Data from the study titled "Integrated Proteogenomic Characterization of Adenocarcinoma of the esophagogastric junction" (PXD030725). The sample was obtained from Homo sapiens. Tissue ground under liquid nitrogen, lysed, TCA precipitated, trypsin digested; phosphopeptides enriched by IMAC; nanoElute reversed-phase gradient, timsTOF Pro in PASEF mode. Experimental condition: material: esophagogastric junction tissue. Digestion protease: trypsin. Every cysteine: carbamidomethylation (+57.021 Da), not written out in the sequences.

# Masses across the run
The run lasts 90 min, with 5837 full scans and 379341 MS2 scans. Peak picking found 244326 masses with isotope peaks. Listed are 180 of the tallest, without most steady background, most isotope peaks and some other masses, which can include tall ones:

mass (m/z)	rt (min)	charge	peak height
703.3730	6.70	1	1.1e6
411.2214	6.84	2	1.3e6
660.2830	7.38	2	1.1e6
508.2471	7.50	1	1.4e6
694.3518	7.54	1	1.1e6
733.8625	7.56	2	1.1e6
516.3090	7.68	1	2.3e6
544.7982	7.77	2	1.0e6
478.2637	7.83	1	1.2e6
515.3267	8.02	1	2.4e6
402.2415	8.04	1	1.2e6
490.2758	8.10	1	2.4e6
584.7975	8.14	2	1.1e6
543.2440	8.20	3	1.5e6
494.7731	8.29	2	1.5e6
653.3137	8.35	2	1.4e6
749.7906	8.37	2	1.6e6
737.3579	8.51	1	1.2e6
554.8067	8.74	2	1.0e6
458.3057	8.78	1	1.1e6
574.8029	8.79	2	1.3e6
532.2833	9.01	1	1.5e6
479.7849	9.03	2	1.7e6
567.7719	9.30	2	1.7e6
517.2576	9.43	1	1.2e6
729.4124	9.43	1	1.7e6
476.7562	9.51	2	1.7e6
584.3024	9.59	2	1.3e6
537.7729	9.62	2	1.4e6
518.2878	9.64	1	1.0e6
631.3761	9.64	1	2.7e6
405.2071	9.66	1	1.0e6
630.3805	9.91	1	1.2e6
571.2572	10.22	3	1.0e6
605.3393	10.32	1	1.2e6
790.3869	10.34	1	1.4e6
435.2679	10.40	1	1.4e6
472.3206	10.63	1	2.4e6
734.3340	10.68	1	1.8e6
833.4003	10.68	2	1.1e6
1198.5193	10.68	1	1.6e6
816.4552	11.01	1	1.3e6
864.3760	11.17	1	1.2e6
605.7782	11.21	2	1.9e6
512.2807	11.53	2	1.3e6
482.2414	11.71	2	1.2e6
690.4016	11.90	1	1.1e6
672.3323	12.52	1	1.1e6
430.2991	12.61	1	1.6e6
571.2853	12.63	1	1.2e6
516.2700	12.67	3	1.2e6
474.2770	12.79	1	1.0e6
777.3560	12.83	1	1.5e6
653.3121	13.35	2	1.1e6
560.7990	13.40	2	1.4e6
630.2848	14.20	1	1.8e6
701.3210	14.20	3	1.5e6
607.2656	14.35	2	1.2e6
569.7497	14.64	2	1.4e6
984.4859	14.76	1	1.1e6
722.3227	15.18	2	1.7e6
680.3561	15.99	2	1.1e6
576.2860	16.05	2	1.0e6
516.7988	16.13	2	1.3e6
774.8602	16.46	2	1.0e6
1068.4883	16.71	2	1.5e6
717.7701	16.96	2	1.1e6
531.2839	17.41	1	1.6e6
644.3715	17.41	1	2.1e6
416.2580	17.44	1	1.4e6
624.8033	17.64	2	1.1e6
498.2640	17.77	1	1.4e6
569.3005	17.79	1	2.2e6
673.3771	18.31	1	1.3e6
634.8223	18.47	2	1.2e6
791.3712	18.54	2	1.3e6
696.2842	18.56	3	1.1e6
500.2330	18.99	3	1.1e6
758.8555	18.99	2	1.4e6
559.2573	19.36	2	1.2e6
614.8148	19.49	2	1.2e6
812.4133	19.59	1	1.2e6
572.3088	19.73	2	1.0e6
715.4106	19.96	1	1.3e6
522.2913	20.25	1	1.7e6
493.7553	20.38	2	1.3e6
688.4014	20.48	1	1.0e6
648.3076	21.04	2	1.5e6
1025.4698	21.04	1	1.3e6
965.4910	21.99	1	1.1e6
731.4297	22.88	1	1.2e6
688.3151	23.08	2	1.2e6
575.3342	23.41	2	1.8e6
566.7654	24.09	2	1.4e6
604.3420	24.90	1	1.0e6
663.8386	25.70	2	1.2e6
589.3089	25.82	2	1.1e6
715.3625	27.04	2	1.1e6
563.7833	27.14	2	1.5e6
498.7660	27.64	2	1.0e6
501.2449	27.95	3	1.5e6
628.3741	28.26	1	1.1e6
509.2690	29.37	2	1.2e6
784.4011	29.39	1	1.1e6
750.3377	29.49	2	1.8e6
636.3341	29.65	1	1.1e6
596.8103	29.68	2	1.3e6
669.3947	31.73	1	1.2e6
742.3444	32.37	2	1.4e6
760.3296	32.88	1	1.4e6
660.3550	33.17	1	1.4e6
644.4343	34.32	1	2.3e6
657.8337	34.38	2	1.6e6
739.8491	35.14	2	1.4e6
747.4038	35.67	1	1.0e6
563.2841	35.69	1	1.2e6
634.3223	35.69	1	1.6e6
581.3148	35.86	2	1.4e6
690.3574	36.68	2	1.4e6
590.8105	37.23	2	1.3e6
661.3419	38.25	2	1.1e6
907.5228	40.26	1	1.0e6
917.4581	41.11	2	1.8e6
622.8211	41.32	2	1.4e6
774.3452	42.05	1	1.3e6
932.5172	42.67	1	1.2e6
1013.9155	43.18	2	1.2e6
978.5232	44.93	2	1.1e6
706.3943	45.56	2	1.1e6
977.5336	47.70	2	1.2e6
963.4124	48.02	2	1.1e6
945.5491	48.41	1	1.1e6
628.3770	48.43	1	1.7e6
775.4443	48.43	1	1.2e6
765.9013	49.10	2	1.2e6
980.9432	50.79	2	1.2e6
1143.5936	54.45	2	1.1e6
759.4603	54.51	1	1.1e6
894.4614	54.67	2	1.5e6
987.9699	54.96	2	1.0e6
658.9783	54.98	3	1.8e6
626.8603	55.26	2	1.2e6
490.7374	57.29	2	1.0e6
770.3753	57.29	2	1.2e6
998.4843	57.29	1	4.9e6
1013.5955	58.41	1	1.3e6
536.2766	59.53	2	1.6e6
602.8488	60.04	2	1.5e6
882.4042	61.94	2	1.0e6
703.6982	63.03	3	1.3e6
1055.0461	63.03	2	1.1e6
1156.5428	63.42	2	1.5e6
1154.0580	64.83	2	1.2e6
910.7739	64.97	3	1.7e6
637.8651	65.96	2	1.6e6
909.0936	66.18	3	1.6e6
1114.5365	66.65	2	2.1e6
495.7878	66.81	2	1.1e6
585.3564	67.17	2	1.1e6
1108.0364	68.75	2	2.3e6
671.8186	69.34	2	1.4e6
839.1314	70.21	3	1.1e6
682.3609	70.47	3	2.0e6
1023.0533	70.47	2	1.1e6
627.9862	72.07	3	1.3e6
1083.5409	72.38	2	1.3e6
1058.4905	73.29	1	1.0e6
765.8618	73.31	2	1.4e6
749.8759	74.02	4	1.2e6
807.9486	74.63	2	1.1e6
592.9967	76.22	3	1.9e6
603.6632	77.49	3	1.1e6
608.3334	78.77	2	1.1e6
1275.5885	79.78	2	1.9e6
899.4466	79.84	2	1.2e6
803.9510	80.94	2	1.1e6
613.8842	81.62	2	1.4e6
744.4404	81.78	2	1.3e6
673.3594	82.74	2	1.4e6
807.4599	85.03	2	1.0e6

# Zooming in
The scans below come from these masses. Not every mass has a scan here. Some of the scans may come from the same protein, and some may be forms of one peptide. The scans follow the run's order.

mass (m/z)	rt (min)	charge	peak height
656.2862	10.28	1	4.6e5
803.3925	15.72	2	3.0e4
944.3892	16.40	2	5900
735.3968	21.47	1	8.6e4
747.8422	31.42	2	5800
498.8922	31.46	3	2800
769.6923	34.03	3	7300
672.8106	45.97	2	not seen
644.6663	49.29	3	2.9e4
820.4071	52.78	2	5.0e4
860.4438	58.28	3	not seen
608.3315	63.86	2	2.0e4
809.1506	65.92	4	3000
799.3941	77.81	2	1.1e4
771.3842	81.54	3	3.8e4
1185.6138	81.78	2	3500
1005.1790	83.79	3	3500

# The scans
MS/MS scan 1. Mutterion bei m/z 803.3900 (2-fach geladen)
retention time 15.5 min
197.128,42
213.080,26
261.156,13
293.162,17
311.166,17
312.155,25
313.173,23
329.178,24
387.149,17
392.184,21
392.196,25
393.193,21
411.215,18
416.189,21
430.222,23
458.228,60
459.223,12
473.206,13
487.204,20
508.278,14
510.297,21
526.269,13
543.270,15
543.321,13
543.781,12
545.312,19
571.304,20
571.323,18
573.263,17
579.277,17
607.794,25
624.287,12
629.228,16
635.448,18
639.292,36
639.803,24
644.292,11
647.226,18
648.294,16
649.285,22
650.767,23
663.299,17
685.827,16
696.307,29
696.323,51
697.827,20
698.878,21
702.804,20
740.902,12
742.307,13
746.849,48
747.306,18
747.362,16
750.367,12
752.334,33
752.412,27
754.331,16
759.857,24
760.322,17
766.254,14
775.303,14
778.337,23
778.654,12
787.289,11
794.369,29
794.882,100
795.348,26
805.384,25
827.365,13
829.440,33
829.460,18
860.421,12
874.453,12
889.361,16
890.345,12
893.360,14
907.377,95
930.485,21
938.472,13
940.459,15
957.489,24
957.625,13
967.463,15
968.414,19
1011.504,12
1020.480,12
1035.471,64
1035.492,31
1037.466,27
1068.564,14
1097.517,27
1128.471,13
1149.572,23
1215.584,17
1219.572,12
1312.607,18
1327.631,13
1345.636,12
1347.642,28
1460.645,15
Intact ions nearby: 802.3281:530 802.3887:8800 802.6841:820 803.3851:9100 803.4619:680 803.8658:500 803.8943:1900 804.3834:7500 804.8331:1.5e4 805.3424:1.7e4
Proposed peptides:
1) LTNELKEEQEMNK - 99%
Protein: BRCA1-associated protein (BRAP, Q7Z569)
Fragment annotation: b2-18 at 197.128, y2 at 261.156, b3-18 at 311.166, b3-17 at 312.155, b3 at 329.178, int(EEQ) at 387.149, y3 at 392.196, b4 at 458.228, b9(2+) at 543.270, b5 at 571.304, b10(2+) at 607.794, y10(2+) at 639.292, y5 at 649.285, y11(2+) at 696.323, y12(2+) at 746.849, y6-18 at 760.322, y6 at 778.337, prec-18(2+) at 794.369, prec-17(2+) at 794.882, y7-18 at 889.361, y7-17 at 890.345, y7 at 907.377, b8-17 at 940.459, b8 at 957.489, y8 at 1035.471, b11-18 at 1327.631, b11 at 1345.636

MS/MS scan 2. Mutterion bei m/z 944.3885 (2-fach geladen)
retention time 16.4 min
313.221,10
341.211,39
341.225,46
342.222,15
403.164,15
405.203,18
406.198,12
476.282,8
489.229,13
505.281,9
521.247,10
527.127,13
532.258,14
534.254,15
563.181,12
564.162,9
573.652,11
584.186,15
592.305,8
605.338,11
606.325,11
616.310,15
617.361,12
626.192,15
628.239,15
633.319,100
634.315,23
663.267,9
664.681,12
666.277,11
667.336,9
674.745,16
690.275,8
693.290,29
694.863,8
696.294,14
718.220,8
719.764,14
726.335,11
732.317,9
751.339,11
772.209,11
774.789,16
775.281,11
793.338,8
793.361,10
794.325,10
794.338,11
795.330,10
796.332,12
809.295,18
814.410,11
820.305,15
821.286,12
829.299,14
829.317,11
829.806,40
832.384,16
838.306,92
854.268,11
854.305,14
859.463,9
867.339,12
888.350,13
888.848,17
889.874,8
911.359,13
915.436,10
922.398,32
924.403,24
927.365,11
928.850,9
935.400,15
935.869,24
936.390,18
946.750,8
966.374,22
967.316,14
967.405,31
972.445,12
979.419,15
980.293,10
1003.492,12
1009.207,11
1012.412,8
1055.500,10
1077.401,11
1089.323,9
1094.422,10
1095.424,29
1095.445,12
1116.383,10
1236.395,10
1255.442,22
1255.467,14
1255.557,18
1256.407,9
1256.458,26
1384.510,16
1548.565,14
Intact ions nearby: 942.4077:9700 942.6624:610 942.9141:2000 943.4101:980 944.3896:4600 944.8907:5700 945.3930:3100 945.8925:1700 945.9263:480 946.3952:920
Proposed peptides:
1) IVQYECEGDTCQEEK - 99%
Protein: BRCA1-associated protein (BRAP, Q7Z569)
Fragment annotation: a3 at 313.221, b3 at 341.225, y3 at 405.203, y10(2+) at 628.239, b5 at 633.319, y5 at 693.290, b6 at 793.361, y6 at 794.338, y13-18(2+) at 829.317, y13-17(2+) at 829.806, y13(2+) at 838.306, b7 at 922.398, prec-18(2+) at 935.400, prec-17(2+) at 935.869, y8 at 966.374, b8 at 979.419, b9-17 at 1077.401, y9 at 1095.424, y10 at 1255.467, y11 at 1384.510

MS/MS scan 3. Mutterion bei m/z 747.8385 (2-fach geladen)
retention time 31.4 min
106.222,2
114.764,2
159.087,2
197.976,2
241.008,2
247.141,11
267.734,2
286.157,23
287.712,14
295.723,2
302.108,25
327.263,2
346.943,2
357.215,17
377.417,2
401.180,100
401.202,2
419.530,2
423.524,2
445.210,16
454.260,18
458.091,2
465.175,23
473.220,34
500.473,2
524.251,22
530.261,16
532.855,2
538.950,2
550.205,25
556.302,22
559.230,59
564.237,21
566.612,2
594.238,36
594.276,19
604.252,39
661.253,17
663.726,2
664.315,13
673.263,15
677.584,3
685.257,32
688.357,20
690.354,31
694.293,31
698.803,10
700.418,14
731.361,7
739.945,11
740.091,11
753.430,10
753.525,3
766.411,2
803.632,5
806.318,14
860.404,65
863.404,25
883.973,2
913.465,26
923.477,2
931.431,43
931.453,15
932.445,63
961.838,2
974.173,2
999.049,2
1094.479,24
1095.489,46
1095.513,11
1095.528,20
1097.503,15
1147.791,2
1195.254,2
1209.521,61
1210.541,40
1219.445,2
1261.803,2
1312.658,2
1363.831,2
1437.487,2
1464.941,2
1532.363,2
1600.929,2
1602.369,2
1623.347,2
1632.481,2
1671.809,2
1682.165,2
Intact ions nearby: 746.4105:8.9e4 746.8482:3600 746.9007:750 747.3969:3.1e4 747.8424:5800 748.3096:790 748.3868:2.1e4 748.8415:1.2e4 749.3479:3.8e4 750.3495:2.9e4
Proposed peptides:
1) VWDYAGDNYVHR - 90%
Protein: BRCA1-associated protein (BRAP, Q7Z569)
Fragment annotation: b2 at 286.157, b3 at 401.180, int(WDY) at 465.175, b4 at 564.237, y5 at 688.357, y7 at 860.404, y8 at 931.431, y9 at 1094.479, y10 at 1209.521

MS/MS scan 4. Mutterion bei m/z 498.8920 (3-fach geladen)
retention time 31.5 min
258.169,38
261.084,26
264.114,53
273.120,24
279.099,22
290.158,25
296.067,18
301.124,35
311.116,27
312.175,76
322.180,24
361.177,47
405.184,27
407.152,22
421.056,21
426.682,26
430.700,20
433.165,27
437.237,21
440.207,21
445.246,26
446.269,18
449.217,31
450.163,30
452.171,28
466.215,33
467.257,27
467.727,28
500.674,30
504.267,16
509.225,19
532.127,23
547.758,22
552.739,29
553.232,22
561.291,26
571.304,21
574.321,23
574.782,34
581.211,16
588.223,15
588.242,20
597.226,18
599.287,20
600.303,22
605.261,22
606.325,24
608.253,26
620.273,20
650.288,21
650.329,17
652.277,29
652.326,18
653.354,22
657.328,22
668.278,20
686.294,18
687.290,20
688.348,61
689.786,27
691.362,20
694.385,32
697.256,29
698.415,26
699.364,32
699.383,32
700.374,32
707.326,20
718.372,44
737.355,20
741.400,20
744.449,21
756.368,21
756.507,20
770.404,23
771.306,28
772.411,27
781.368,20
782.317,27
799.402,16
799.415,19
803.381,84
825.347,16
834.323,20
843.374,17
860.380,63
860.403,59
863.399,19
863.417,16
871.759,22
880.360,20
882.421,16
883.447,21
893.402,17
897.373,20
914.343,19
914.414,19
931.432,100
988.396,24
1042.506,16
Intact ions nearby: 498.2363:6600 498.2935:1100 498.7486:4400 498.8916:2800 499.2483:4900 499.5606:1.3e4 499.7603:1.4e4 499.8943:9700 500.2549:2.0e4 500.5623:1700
Same neutral mass as scan 3, at another charge and at about the same time. The peaks in common include that scan's y5, y7 and y8.
Proposed peptides:
1) VWDYAGDNYVHR - 99%
Protein: BRCA1-associated protein (BRAP, Q7Z569)
Fragment annotation: y2 at 312.175, int(DYAG) at 407.152, y7(2+) at 430.700, y8(2+) at 466.215, y9(2+) at 547.758, y4 at 574.321, y10(2+) at 605.261, b11-17(2+) at 652.277, y5 at 688.348, y11-17(2+) at 689.786, y6 at 803.381, y7-17 at 843.374, y7 at 860.403, y8-17 at 914.414, y8 at 931.432

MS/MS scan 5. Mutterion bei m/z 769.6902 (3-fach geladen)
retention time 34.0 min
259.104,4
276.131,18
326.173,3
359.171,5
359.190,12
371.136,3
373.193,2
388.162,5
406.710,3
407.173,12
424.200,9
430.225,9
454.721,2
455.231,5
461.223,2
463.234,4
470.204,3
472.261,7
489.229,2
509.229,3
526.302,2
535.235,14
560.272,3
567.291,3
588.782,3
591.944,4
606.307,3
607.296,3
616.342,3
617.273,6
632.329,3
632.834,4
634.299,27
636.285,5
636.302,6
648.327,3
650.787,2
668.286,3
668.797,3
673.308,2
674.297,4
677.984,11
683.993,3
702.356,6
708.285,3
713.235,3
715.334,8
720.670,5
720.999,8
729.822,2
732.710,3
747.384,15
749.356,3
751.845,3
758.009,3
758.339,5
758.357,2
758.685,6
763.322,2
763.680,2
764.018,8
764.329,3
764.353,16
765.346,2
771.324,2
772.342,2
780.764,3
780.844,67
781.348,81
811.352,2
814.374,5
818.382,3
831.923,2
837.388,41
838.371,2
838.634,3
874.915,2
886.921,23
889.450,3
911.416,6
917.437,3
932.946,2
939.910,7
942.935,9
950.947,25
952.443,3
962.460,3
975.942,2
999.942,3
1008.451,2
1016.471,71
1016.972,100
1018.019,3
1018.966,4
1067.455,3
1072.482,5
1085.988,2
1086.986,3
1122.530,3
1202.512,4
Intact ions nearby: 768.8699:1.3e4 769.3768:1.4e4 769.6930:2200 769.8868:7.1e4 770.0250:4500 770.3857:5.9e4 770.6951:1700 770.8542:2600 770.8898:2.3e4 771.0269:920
Proposed peptides:
1) FQMQVLPQCGHAVHEDAPDK - 99%
Protein: Protein phosphatase methylesterase 1 (PPME1, Q9Y570)
Fragment annotation: b2-17 at 259.104, b2 at 276.131, int(MQV) at 359.171, y3 at 359.190, int(QMQ) at 388.162, b3 at 407.173, y4 at 430.225, b4 at 535.235, a5 at 606.307, b5-17 at 617.273, b5 at 634.299, y12(2+) at 668.286, y6 at 674.297, y18(3+) at 677.984, y19(3+) at 720.670, y19(3+) iso1 at 720.999, b6 at 747.384, prec-18(3+) at 763.680, prec-17(3+) at 764.018, prec-17(3+) iso1 at 764.353, y14(2+) at 780.844, y14(2+) iso1 at 781.348, y7 at 811.352, y15(2+) at 837.388, y16(2+) at 886.921, y17(2+) at 950.947, y18(2+) at 1016.471, y18(2+) iso1 at 1016.972

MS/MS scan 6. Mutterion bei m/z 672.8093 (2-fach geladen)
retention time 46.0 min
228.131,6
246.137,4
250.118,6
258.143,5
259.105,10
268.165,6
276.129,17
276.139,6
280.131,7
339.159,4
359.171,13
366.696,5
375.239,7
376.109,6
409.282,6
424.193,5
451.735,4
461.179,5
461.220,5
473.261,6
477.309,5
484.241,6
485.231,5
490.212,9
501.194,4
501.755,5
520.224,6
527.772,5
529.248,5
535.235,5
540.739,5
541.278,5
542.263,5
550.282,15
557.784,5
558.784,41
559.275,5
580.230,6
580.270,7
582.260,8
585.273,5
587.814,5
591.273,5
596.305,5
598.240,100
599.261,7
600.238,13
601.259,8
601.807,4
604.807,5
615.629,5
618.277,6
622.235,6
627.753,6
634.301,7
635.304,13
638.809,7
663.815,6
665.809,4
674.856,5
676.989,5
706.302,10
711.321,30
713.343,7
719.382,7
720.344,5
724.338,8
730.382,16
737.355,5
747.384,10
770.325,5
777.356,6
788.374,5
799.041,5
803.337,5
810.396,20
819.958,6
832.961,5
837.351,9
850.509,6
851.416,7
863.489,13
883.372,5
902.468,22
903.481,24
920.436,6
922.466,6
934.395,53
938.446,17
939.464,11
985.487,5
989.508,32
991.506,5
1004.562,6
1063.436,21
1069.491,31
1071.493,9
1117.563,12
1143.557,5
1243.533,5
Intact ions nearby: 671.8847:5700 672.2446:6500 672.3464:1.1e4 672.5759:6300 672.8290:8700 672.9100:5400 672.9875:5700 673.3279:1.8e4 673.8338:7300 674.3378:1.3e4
Relative to scan 5, the neutral mass is about 962.44 Da lighter. Recurring here: that scan's b2, b4, b5 and b6.
Proposed peptides:
1) FQMQVLPQCGH - 99%
Protein: Protein phosphatase methylesterase 1 (PPME1, Q9Y570)
Fragment annotation: b2-17 at 259.105, b2 at 276.139, y8-17(2+) at 461.220, y4 at 501.194, b4 at 535.235, y5 at 598.240, b5 at 634.301, prec-18(2+) at 663.815, y6 at 711.321, b6 at 747.384, y7 at 810.396, y8 at 938.446, y9 at 1069.491

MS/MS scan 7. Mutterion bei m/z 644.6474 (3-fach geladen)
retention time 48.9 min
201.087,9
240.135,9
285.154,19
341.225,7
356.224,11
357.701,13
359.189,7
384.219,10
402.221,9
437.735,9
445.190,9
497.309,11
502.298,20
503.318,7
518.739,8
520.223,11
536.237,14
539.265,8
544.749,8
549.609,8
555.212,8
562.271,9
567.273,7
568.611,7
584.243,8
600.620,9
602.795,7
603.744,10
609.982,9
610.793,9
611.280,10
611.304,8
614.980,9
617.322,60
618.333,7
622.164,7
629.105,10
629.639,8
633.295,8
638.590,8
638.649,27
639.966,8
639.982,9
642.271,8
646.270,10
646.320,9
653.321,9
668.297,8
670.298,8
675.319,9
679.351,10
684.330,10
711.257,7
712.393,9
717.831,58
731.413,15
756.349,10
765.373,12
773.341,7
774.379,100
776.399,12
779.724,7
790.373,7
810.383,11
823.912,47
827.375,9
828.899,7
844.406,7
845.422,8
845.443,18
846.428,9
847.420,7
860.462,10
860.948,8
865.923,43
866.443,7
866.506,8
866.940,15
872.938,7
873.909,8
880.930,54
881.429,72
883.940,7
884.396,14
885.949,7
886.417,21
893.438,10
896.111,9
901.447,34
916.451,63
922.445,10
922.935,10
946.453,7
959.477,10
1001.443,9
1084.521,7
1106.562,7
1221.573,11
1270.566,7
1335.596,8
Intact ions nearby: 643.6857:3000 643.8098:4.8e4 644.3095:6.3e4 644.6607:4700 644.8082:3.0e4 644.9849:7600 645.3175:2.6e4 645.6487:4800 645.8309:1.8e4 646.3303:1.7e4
Proposed peptides:
1) VANVIVDHSLQDCVFSK with an M+1 precursor - 35%
Protein: MIF4G domain-containing protein (MIF4GD, A9UHW6), if the peptide is right
Fragment annotation: b3 at 285.154, b4 at 384.219, b5 at 497.309, y14(3+) at 549.609, y10(2+) at 610.793, y16(3+) at 611.304, prec-17(3+) at 638.649, y11(2+) at 668.297, y12(2+) at 717.831, y13-18(2+) at 765.373, y13(2+) at 774.379, y14(2+) at 823.912, y15(2+) at 880.930, y15(2+) iso1 at 881.429, b16-18(2+) at 883.940, y16(2+) at 916.451, y11 at 1335.596

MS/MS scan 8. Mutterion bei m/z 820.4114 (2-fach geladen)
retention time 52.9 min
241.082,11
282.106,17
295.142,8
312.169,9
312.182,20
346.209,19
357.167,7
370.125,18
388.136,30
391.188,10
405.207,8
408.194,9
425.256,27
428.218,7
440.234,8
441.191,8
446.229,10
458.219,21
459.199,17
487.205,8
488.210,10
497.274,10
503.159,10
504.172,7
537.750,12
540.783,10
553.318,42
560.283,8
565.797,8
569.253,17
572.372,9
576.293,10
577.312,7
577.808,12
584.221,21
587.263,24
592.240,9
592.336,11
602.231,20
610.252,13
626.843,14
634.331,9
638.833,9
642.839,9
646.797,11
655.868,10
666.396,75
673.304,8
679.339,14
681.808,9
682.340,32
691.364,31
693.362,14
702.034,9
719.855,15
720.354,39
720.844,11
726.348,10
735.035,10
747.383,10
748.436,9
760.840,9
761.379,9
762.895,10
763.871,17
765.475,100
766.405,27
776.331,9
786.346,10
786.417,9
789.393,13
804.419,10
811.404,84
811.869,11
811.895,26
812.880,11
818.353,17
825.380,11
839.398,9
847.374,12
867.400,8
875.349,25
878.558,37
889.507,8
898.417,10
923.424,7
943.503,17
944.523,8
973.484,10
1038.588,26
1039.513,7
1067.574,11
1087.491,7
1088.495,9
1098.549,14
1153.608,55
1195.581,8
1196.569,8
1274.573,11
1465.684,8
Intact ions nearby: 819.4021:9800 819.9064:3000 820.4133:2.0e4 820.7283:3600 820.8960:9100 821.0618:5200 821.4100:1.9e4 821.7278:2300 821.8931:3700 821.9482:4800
Proposed peptides:
1) EEEVDCLVLQLHR - 99%
Protein: MIF4G domain-containing protein (MIF4GD, A9UHW6)
Fragment annotation: b2-18 at 241.082, y2 at 312.182, b3-18 at 370.125, b3 at 388.136, y3 at 425.256, b4 at 487.205, y4 at 553.318, y9(2+) at 577.312, b5-18 at 584.221, b5 at 602.231, y10(2+) at 626.843, y5 at 666.396, y11(2+) at 691.364, y12-17(2+) at 747.383, y6-17 at 748.436, y6 at 765.475, prec-18(2+) at 811.404, prec-17(2+) at 811.895, b7 at 875.349, y7 at 878.558, y8 at 1038.588, b9 at 1087.491, b9 iso1 at 1088.495, y9 at 1153.608, b12 at 1465.684

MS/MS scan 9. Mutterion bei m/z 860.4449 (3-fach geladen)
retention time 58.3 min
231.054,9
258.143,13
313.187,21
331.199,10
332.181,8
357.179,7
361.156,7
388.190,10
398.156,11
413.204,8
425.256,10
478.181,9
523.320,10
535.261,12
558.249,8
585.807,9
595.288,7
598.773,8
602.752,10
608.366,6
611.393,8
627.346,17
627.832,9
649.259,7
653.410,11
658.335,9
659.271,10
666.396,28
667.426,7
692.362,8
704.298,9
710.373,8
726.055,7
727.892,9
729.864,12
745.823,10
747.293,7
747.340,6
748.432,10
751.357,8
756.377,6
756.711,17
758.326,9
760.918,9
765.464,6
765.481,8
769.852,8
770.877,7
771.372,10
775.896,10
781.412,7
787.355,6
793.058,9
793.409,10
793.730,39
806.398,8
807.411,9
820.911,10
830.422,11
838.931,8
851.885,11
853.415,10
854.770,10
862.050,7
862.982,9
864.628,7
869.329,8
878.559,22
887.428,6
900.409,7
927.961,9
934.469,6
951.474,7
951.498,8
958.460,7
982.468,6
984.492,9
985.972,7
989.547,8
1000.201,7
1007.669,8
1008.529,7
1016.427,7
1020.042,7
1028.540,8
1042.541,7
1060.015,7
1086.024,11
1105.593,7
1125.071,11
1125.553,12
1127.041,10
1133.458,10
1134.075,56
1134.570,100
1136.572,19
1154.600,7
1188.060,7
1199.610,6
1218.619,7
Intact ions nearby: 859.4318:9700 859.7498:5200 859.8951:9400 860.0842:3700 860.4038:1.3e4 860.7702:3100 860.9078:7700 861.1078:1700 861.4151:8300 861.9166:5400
Relative to scan 8, the neutral mass is about 939.50 Da heavier. The peaks in common include scan 8's y3, y5, y6 and y7.
Proposed peptides:
1) LAQPDSLSKEEEVDCLVLQLHR - 90%
Protein: MIF4G domain-containing protein (MIF4GD, A9UHW6)
Fragment annotation: b3 at 313.187, int(PDSL) at 413.204, y3 at 425.256, y5 at 666.396, y6-17 at 748.432, y6 at 765.481, b14(2+) at 771.372, prec-17(3+) at 854.770, y7 at 878.559, y15(2+) at 927.961, y19-18(2+) at 1125.071, b20-18(2+) at 1125.553, y19(2+) at 1134.075, b20(2+) at 1134.570, y9-17 at 1136.572

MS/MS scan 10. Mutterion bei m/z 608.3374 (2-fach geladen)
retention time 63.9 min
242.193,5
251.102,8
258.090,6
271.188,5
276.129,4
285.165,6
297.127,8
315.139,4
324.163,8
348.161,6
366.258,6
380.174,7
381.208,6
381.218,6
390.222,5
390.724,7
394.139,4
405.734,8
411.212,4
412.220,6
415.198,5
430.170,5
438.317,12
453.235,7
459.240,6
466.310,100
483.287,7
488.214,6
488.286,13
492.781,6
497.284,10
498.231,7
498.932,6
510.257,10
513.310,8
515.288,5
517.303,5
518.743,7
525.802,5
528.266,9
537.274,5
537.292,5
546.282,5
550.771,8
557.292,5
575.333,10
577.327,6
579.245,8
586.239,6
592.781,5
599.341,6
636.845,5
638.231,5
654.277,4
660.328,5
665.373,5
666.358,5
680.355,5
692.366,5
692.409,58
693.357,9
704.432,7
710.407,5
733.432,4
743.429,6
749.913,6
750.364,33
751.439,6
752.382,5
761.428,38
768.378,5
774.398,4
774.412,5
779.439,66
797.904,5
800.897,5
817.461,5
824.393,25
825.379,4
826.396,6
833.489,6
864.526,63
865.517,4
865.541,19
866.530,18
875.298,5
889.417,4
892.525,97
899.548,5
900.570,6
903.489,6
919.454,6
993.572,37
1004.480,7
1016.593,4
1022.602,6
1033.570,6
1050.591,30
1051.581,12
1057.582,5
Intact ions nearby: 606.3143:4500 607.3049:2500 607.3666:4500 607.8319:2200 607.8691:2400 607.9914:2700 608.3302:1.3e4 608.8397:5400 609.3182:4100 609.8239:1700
Proposed peptides:
1) RLPVPESITGF - 99%
Protein: CDGSH iron-sulfur domain-containing protein 2 (CISD2, Q8N5K1)
Fragment annotation: a2 at 242.193, b7-18(2+) at 381.218, b7(2+) at 390.222, a4 at 438.317, b4 at 466.310, b9-18(2+) at 488.286, b9(2+) at 497.284, int(PVPES) at 510.257, b10(2+) at 525.802, int(PESIT) at 528.266, prec-18(2+) at 599.341, b6 at 692.409, y7 at 750.364, a7 at 751.439, b7-18 at 761.428, b7 at 779.439, a8 at 864.526, b8 at 892.525, b9 at 993.572, a10 at 1022.602, b10-17 at 1033.570, b10 at 1050.591

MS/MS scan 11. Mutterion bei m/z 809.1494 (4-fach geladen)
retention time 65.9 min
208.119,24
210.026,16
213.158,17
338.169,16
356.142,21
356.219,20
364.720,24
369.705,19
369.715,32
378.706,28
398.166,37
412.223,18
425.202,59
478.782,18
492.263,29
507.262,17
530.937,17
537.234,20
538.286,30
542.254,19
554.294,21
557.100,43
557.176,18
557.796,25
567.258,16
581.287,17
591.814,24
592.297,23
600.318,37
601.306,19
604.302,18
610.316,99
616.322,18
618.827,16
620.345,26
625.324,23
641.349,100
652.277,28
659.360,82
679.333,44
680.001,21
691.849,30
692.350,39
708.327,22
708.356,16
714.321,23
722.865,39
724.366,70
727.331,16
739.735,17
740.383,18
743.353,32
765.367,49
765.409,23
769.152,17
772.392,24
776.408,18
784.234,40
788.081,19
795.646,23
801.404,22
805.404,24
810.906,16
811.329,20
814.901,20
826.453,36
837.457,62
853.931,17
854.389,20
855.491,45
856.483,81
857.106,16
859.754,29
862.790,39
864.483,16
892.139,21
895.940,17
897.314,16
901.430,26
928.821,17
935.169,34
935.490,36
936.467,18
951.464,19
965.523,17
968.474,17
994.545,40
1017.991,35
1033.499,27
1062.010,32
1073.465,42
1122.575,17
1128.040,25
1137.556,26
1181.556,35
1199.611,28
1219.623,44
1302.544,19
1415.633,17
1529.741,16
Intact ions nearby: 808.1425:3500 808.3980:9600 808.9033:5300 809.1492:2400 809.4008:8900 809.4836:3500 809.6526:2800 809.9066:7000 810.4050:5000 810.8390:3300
Proposed peptides:
1) HLHLASPVQESPFYVLIETSGSNAGHDAEK - 90%
Protein: D-2-hydroxyglutarate dehydrogenase, mitochondrial (D2HGDH, Q8N465)
Fragment annotation: int(LIE) at 356.219, b7-18(2+) at 369.705, b7(2+) at 378.706, int(PFYV) at 507.262, b11(2+) at 600.318, int(PFYVL) at 620.345, b6-18 at 641.349, b6 at 659.360, y14(2+) at 708.327, y7 at 727.331, y16-18(2+) at 805.404, b8-18 at 837.457, b8 at 855.491, y17(2+) at 895.940, b9-18 at 965.523, y19(2+) at 1017.991, y22-17(2+) at 1181.556, b11 at 1199.611, y13 at 1302.544, y14 at 1415.633
Probable co-eluting peptide: SFYPEEVSSMVLTK, charge 2, m/z 808.90; its peaks: b3 at 398.166, y8 at 864.483, y11 at 1219.623, y13 at 1529.741

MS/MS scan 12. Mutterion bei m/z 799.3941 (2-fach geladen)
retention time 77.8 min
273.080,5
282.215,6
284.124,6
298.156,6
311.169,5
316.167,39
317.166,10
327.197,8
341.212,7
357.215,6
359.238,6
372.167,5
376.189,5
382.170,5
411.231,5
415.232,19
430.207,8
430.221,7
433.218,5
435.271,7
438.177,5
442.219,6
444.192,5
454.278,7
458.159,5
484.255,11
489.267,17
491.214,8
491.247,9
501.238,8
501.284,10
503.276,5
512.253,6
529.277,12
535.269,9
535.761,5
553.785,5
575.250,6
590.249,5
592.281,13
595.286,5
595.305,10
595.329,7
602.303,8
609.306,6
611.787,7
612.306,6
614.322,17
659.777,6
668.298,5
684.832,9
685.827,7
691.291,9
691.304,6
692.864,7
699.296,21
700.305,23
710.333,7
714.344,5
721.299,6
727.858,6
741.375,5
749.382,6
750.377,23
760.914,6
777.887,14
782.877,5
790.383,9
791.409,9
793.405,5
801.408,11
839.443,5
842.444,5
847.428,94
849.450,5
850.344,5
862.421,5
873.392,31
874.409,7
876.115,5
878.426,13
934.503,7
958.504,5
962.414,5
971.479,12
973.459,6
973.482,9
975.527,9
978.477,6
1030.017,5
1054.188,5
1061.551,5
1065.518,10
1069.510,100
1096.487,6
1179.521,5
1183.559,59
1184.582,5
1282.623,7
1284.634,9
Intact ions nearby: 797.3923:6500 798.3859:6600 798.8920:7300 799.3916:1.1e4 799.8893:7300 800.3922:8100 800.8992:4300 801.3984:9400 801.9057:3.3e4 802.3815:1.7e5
Proposed peptides:
1) MALVNPVYDCLFR - 99%
Protein: MIF4G domain-containing protein (MIF4GD, A9UHW6)
Fragment annotation: b3-18 at 298.156, int(VNP) at 311.169, b3 at 316.167, b4 at 415.232, y3 at 435.271, a5 at 501.284, b5-17 at 512.253, b5 at 529.277, y8(2+) at 535.269, y9(2+) at 592.281, y4 at 595.305, b6-17 at 609.306, y5 at 710.333, prec-18(2+) at 790.383, y6 at 873.392, y8 at 1069.510, y9 at 1183.559, y10 at 1282.623

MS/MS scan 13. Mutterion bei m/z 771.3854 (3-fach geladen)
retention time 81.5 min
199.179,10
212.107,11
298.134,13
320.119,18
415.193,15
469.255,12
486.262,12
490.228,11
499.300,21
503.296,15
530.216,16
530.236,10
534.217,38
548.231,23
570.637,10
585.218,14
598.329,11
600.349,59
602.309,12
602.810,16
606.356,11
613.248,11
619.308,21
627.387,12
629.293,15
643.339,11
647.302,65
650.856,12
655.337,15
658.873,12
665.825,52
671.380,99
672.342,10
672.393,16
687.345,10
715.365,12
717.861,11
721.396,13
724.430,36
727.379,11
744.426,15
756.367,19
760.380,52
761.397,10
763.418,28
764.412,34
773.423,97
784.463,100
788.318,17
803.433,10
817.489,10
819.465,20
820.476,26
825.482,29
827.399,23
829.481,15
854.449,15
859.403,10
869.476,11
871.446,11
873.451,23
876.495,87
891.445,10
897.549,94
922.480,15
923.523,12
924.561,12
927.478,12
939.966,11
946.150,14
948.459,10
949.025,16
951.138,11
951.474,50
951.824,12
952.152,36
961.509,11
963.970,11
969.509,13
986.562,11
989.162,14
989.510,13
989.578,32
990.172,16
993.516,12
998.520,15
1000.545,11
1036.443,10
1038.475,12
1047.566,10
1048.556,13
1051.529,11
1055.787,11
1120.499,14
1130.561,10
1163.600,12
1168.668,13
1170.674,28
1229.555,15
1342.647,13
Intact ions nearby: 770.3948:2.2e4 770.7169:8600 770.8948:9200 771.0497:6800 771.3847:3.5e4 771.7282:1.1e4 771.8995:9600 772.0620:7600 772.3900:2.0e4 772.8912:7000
Proposed peptides:
1) IVDDCGGAFTMGVIGGGVFQAIK - 90%
Protein: Mitochondrial import inner membrane translocase subunit Tim17-B (TIMM17B, O60830)
Fragment annotation: y5 at 606.356, b8 at 788.318, y8 at 819.465, y9 at 876.495, y10 at 989.578, b10 at 1036.443

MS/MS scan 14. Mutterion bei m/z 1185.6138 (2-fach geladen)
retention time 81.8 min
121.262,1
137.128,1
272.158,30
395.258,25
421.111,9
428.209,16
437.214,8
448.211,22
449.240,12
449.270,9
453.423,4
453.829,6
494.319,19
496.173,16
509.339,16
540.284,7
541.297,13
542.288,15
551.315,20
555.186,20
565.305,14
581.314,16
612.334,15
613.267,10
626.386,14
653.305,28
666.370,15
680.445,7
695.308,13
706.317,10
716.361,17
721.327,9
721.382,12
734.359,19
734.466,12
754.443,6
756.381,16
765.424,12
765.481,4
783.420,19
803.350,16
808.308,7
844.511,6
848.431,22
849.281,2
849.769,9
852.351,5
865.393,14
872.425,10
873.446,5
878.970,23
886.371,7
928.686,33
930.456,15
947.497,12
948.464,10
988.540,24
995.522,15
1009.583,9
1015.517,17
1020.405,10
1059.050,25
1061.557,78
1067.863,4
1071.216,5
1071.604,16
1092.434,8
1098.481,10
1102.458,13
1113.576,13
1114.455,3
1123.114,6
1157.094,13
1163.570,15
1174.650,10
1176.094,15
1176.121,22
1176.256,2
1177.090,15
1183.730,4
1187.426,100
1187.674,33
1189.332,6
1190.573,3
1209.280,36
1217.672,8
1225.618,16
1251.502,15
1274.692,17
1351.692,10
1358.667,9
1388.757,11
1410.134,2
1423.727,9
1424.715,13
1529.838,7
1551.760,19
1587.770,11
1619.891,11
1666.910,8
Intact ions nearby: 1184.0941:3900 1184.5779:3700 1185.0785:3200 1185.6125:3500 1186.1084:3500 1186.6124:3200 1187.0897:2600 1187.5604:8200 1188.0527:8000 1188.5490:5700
Proposed peptides:
1) IDALQLEYSYLLTSQLESQR - 90%
Protein: BRCA1-associated protein (BRAP, Q7Z569)
Fragment annotation: a3 at 272.158, b5 at 541.297, b7-18 at 765.424, b7 at 783.420, y8-18 at 930.456, y8 at 948.464, b9-18 at 1015.517, y9 at 1061.557, y10 at 1174.650, prec-17(2+) at 1177.090, y12 at 1424.715

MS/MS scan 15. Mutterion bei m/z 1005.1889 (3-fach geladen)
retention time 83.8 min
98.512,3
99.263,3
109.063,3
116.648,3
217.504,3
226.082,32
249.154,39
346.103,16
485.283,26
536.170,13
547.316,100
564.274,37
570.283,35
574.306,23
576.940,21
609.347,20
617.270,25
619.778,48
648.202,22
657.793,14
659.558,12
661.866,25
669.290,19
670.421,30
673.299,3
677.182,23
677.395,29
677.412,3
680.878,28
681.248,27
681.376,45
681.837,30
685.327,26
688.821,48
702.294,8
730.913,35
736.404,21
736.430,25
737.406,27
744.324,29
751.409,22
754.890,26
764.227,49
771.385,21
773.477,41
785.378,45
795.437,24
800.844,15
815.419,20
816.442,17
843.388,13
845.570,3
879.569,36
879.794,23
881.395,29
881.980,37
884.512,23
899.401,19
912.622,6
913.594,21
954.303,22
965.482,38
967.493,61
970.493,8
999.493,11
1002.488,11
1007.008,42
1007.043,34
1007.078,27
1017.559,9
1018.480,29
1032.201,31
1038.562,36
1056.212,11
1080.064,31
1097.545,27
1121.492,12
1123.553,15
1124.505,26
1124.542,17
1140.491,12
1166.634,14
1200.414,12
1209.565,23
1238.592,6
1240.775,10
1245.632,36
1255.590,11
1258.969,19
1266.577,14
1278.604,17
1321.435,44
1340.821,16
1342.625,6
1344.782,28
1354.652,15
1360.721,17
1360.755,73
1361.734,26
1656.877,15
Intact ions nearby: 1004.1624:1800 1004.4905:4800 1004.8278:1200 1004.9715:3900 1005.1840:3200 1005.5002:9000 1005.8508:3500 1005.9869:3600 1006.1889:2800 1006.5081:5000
Proposed peptides:
1) NLAVNPQGGNTGMVGGSVPVFDEIILSTAR - 90%
Protein: D-2-hydroxyglutarate dehydrogenase, mitochondrial (D2HGDH, Q8N465)
Fragment annotation: y5 at 547.316, y10-17(2+) at 574.306, b6 at 609.347, y12(2+) at 680.878, y12(2+) iso1 at 681.376, b7 at 737.406, y7 at 773.477, y8-18 at 884.512, b10 at 965.482, prec-17(3+) at 999.493, y9 at 1017.559, b12 at 1123.553, y12 at 1360.755

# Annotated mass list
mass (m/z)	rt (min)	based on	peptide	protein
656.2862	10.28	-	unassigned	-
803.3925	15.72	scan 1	LTNELKEEQEMNK	BRAP
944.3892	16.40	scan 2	IVQYECEGDTCQEEK	BRAP
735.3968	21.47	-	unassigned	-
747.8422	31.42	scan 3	VWDYAGDNYVHR	BRAP
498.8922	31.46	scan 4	VWDYAGDNYVHR	BRAP
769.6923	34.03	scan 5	FQMQVLPQCGHAVHEDAPDK	PPME1
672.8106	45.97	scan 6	FQMQVLPQCGH	PPME1
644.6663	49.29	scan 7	VANVIVDHSLQDCVFSK with an M+1 precursor (only a guess)	MIF4GD, if the peptide is right
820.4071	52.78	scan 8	EEEVDCLVLQLHR	MIF4GD
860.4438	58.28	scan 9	LAQPDSLSKEEEVDCLVLQLHR	MIF4GD
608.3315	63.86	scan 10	RLPVPESITGF	CISD2
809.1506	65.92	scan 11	HLHLASPVQESPFYVLIETSGSNAGHDAEK	D2HGDH
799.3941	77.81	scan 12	MALVNPVYDCLFR	MIF4GD
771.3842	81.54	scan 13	IVDDCGGAFTMGVIGGGVFQAIK	TIMM17B
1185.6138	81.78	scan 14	IDALQLEYSYLLTSQLESQR	BRAP
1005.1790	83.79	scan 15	NLAVNPQGGNTGMVGGSVPVFDEIILSTAR	D2HGDH

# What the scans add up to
- Scans 1, 2, 3, 4 and 14: 4 peptides of BRCA1-associated protein (BRAP, Q7Z569). These scans cover residues 365-376, 386-420 and 483-495 of its 592 residues.
- Scans 5 and 6: 2 peptides of Protein phosphatase methylesterase 1 (PPME1, Q9Y570). These scans cover residues 339-358 of its 386 residues.
- Scans 8, 9 and 12: 3 peptides of MIF4G domain-containing protein (MIF4GD, A9UHW6). These scans cover residues 123-157 of its 222 residues. Scan 7 may belong here too.
- Scans 11 and 15: 2 peptides of D-2-hydroxyglutarate dehydrogenase, mitochondrial (D2HGDH, Q8N465). These scans cover residues 123-152 and 324-353 of its 521 residues.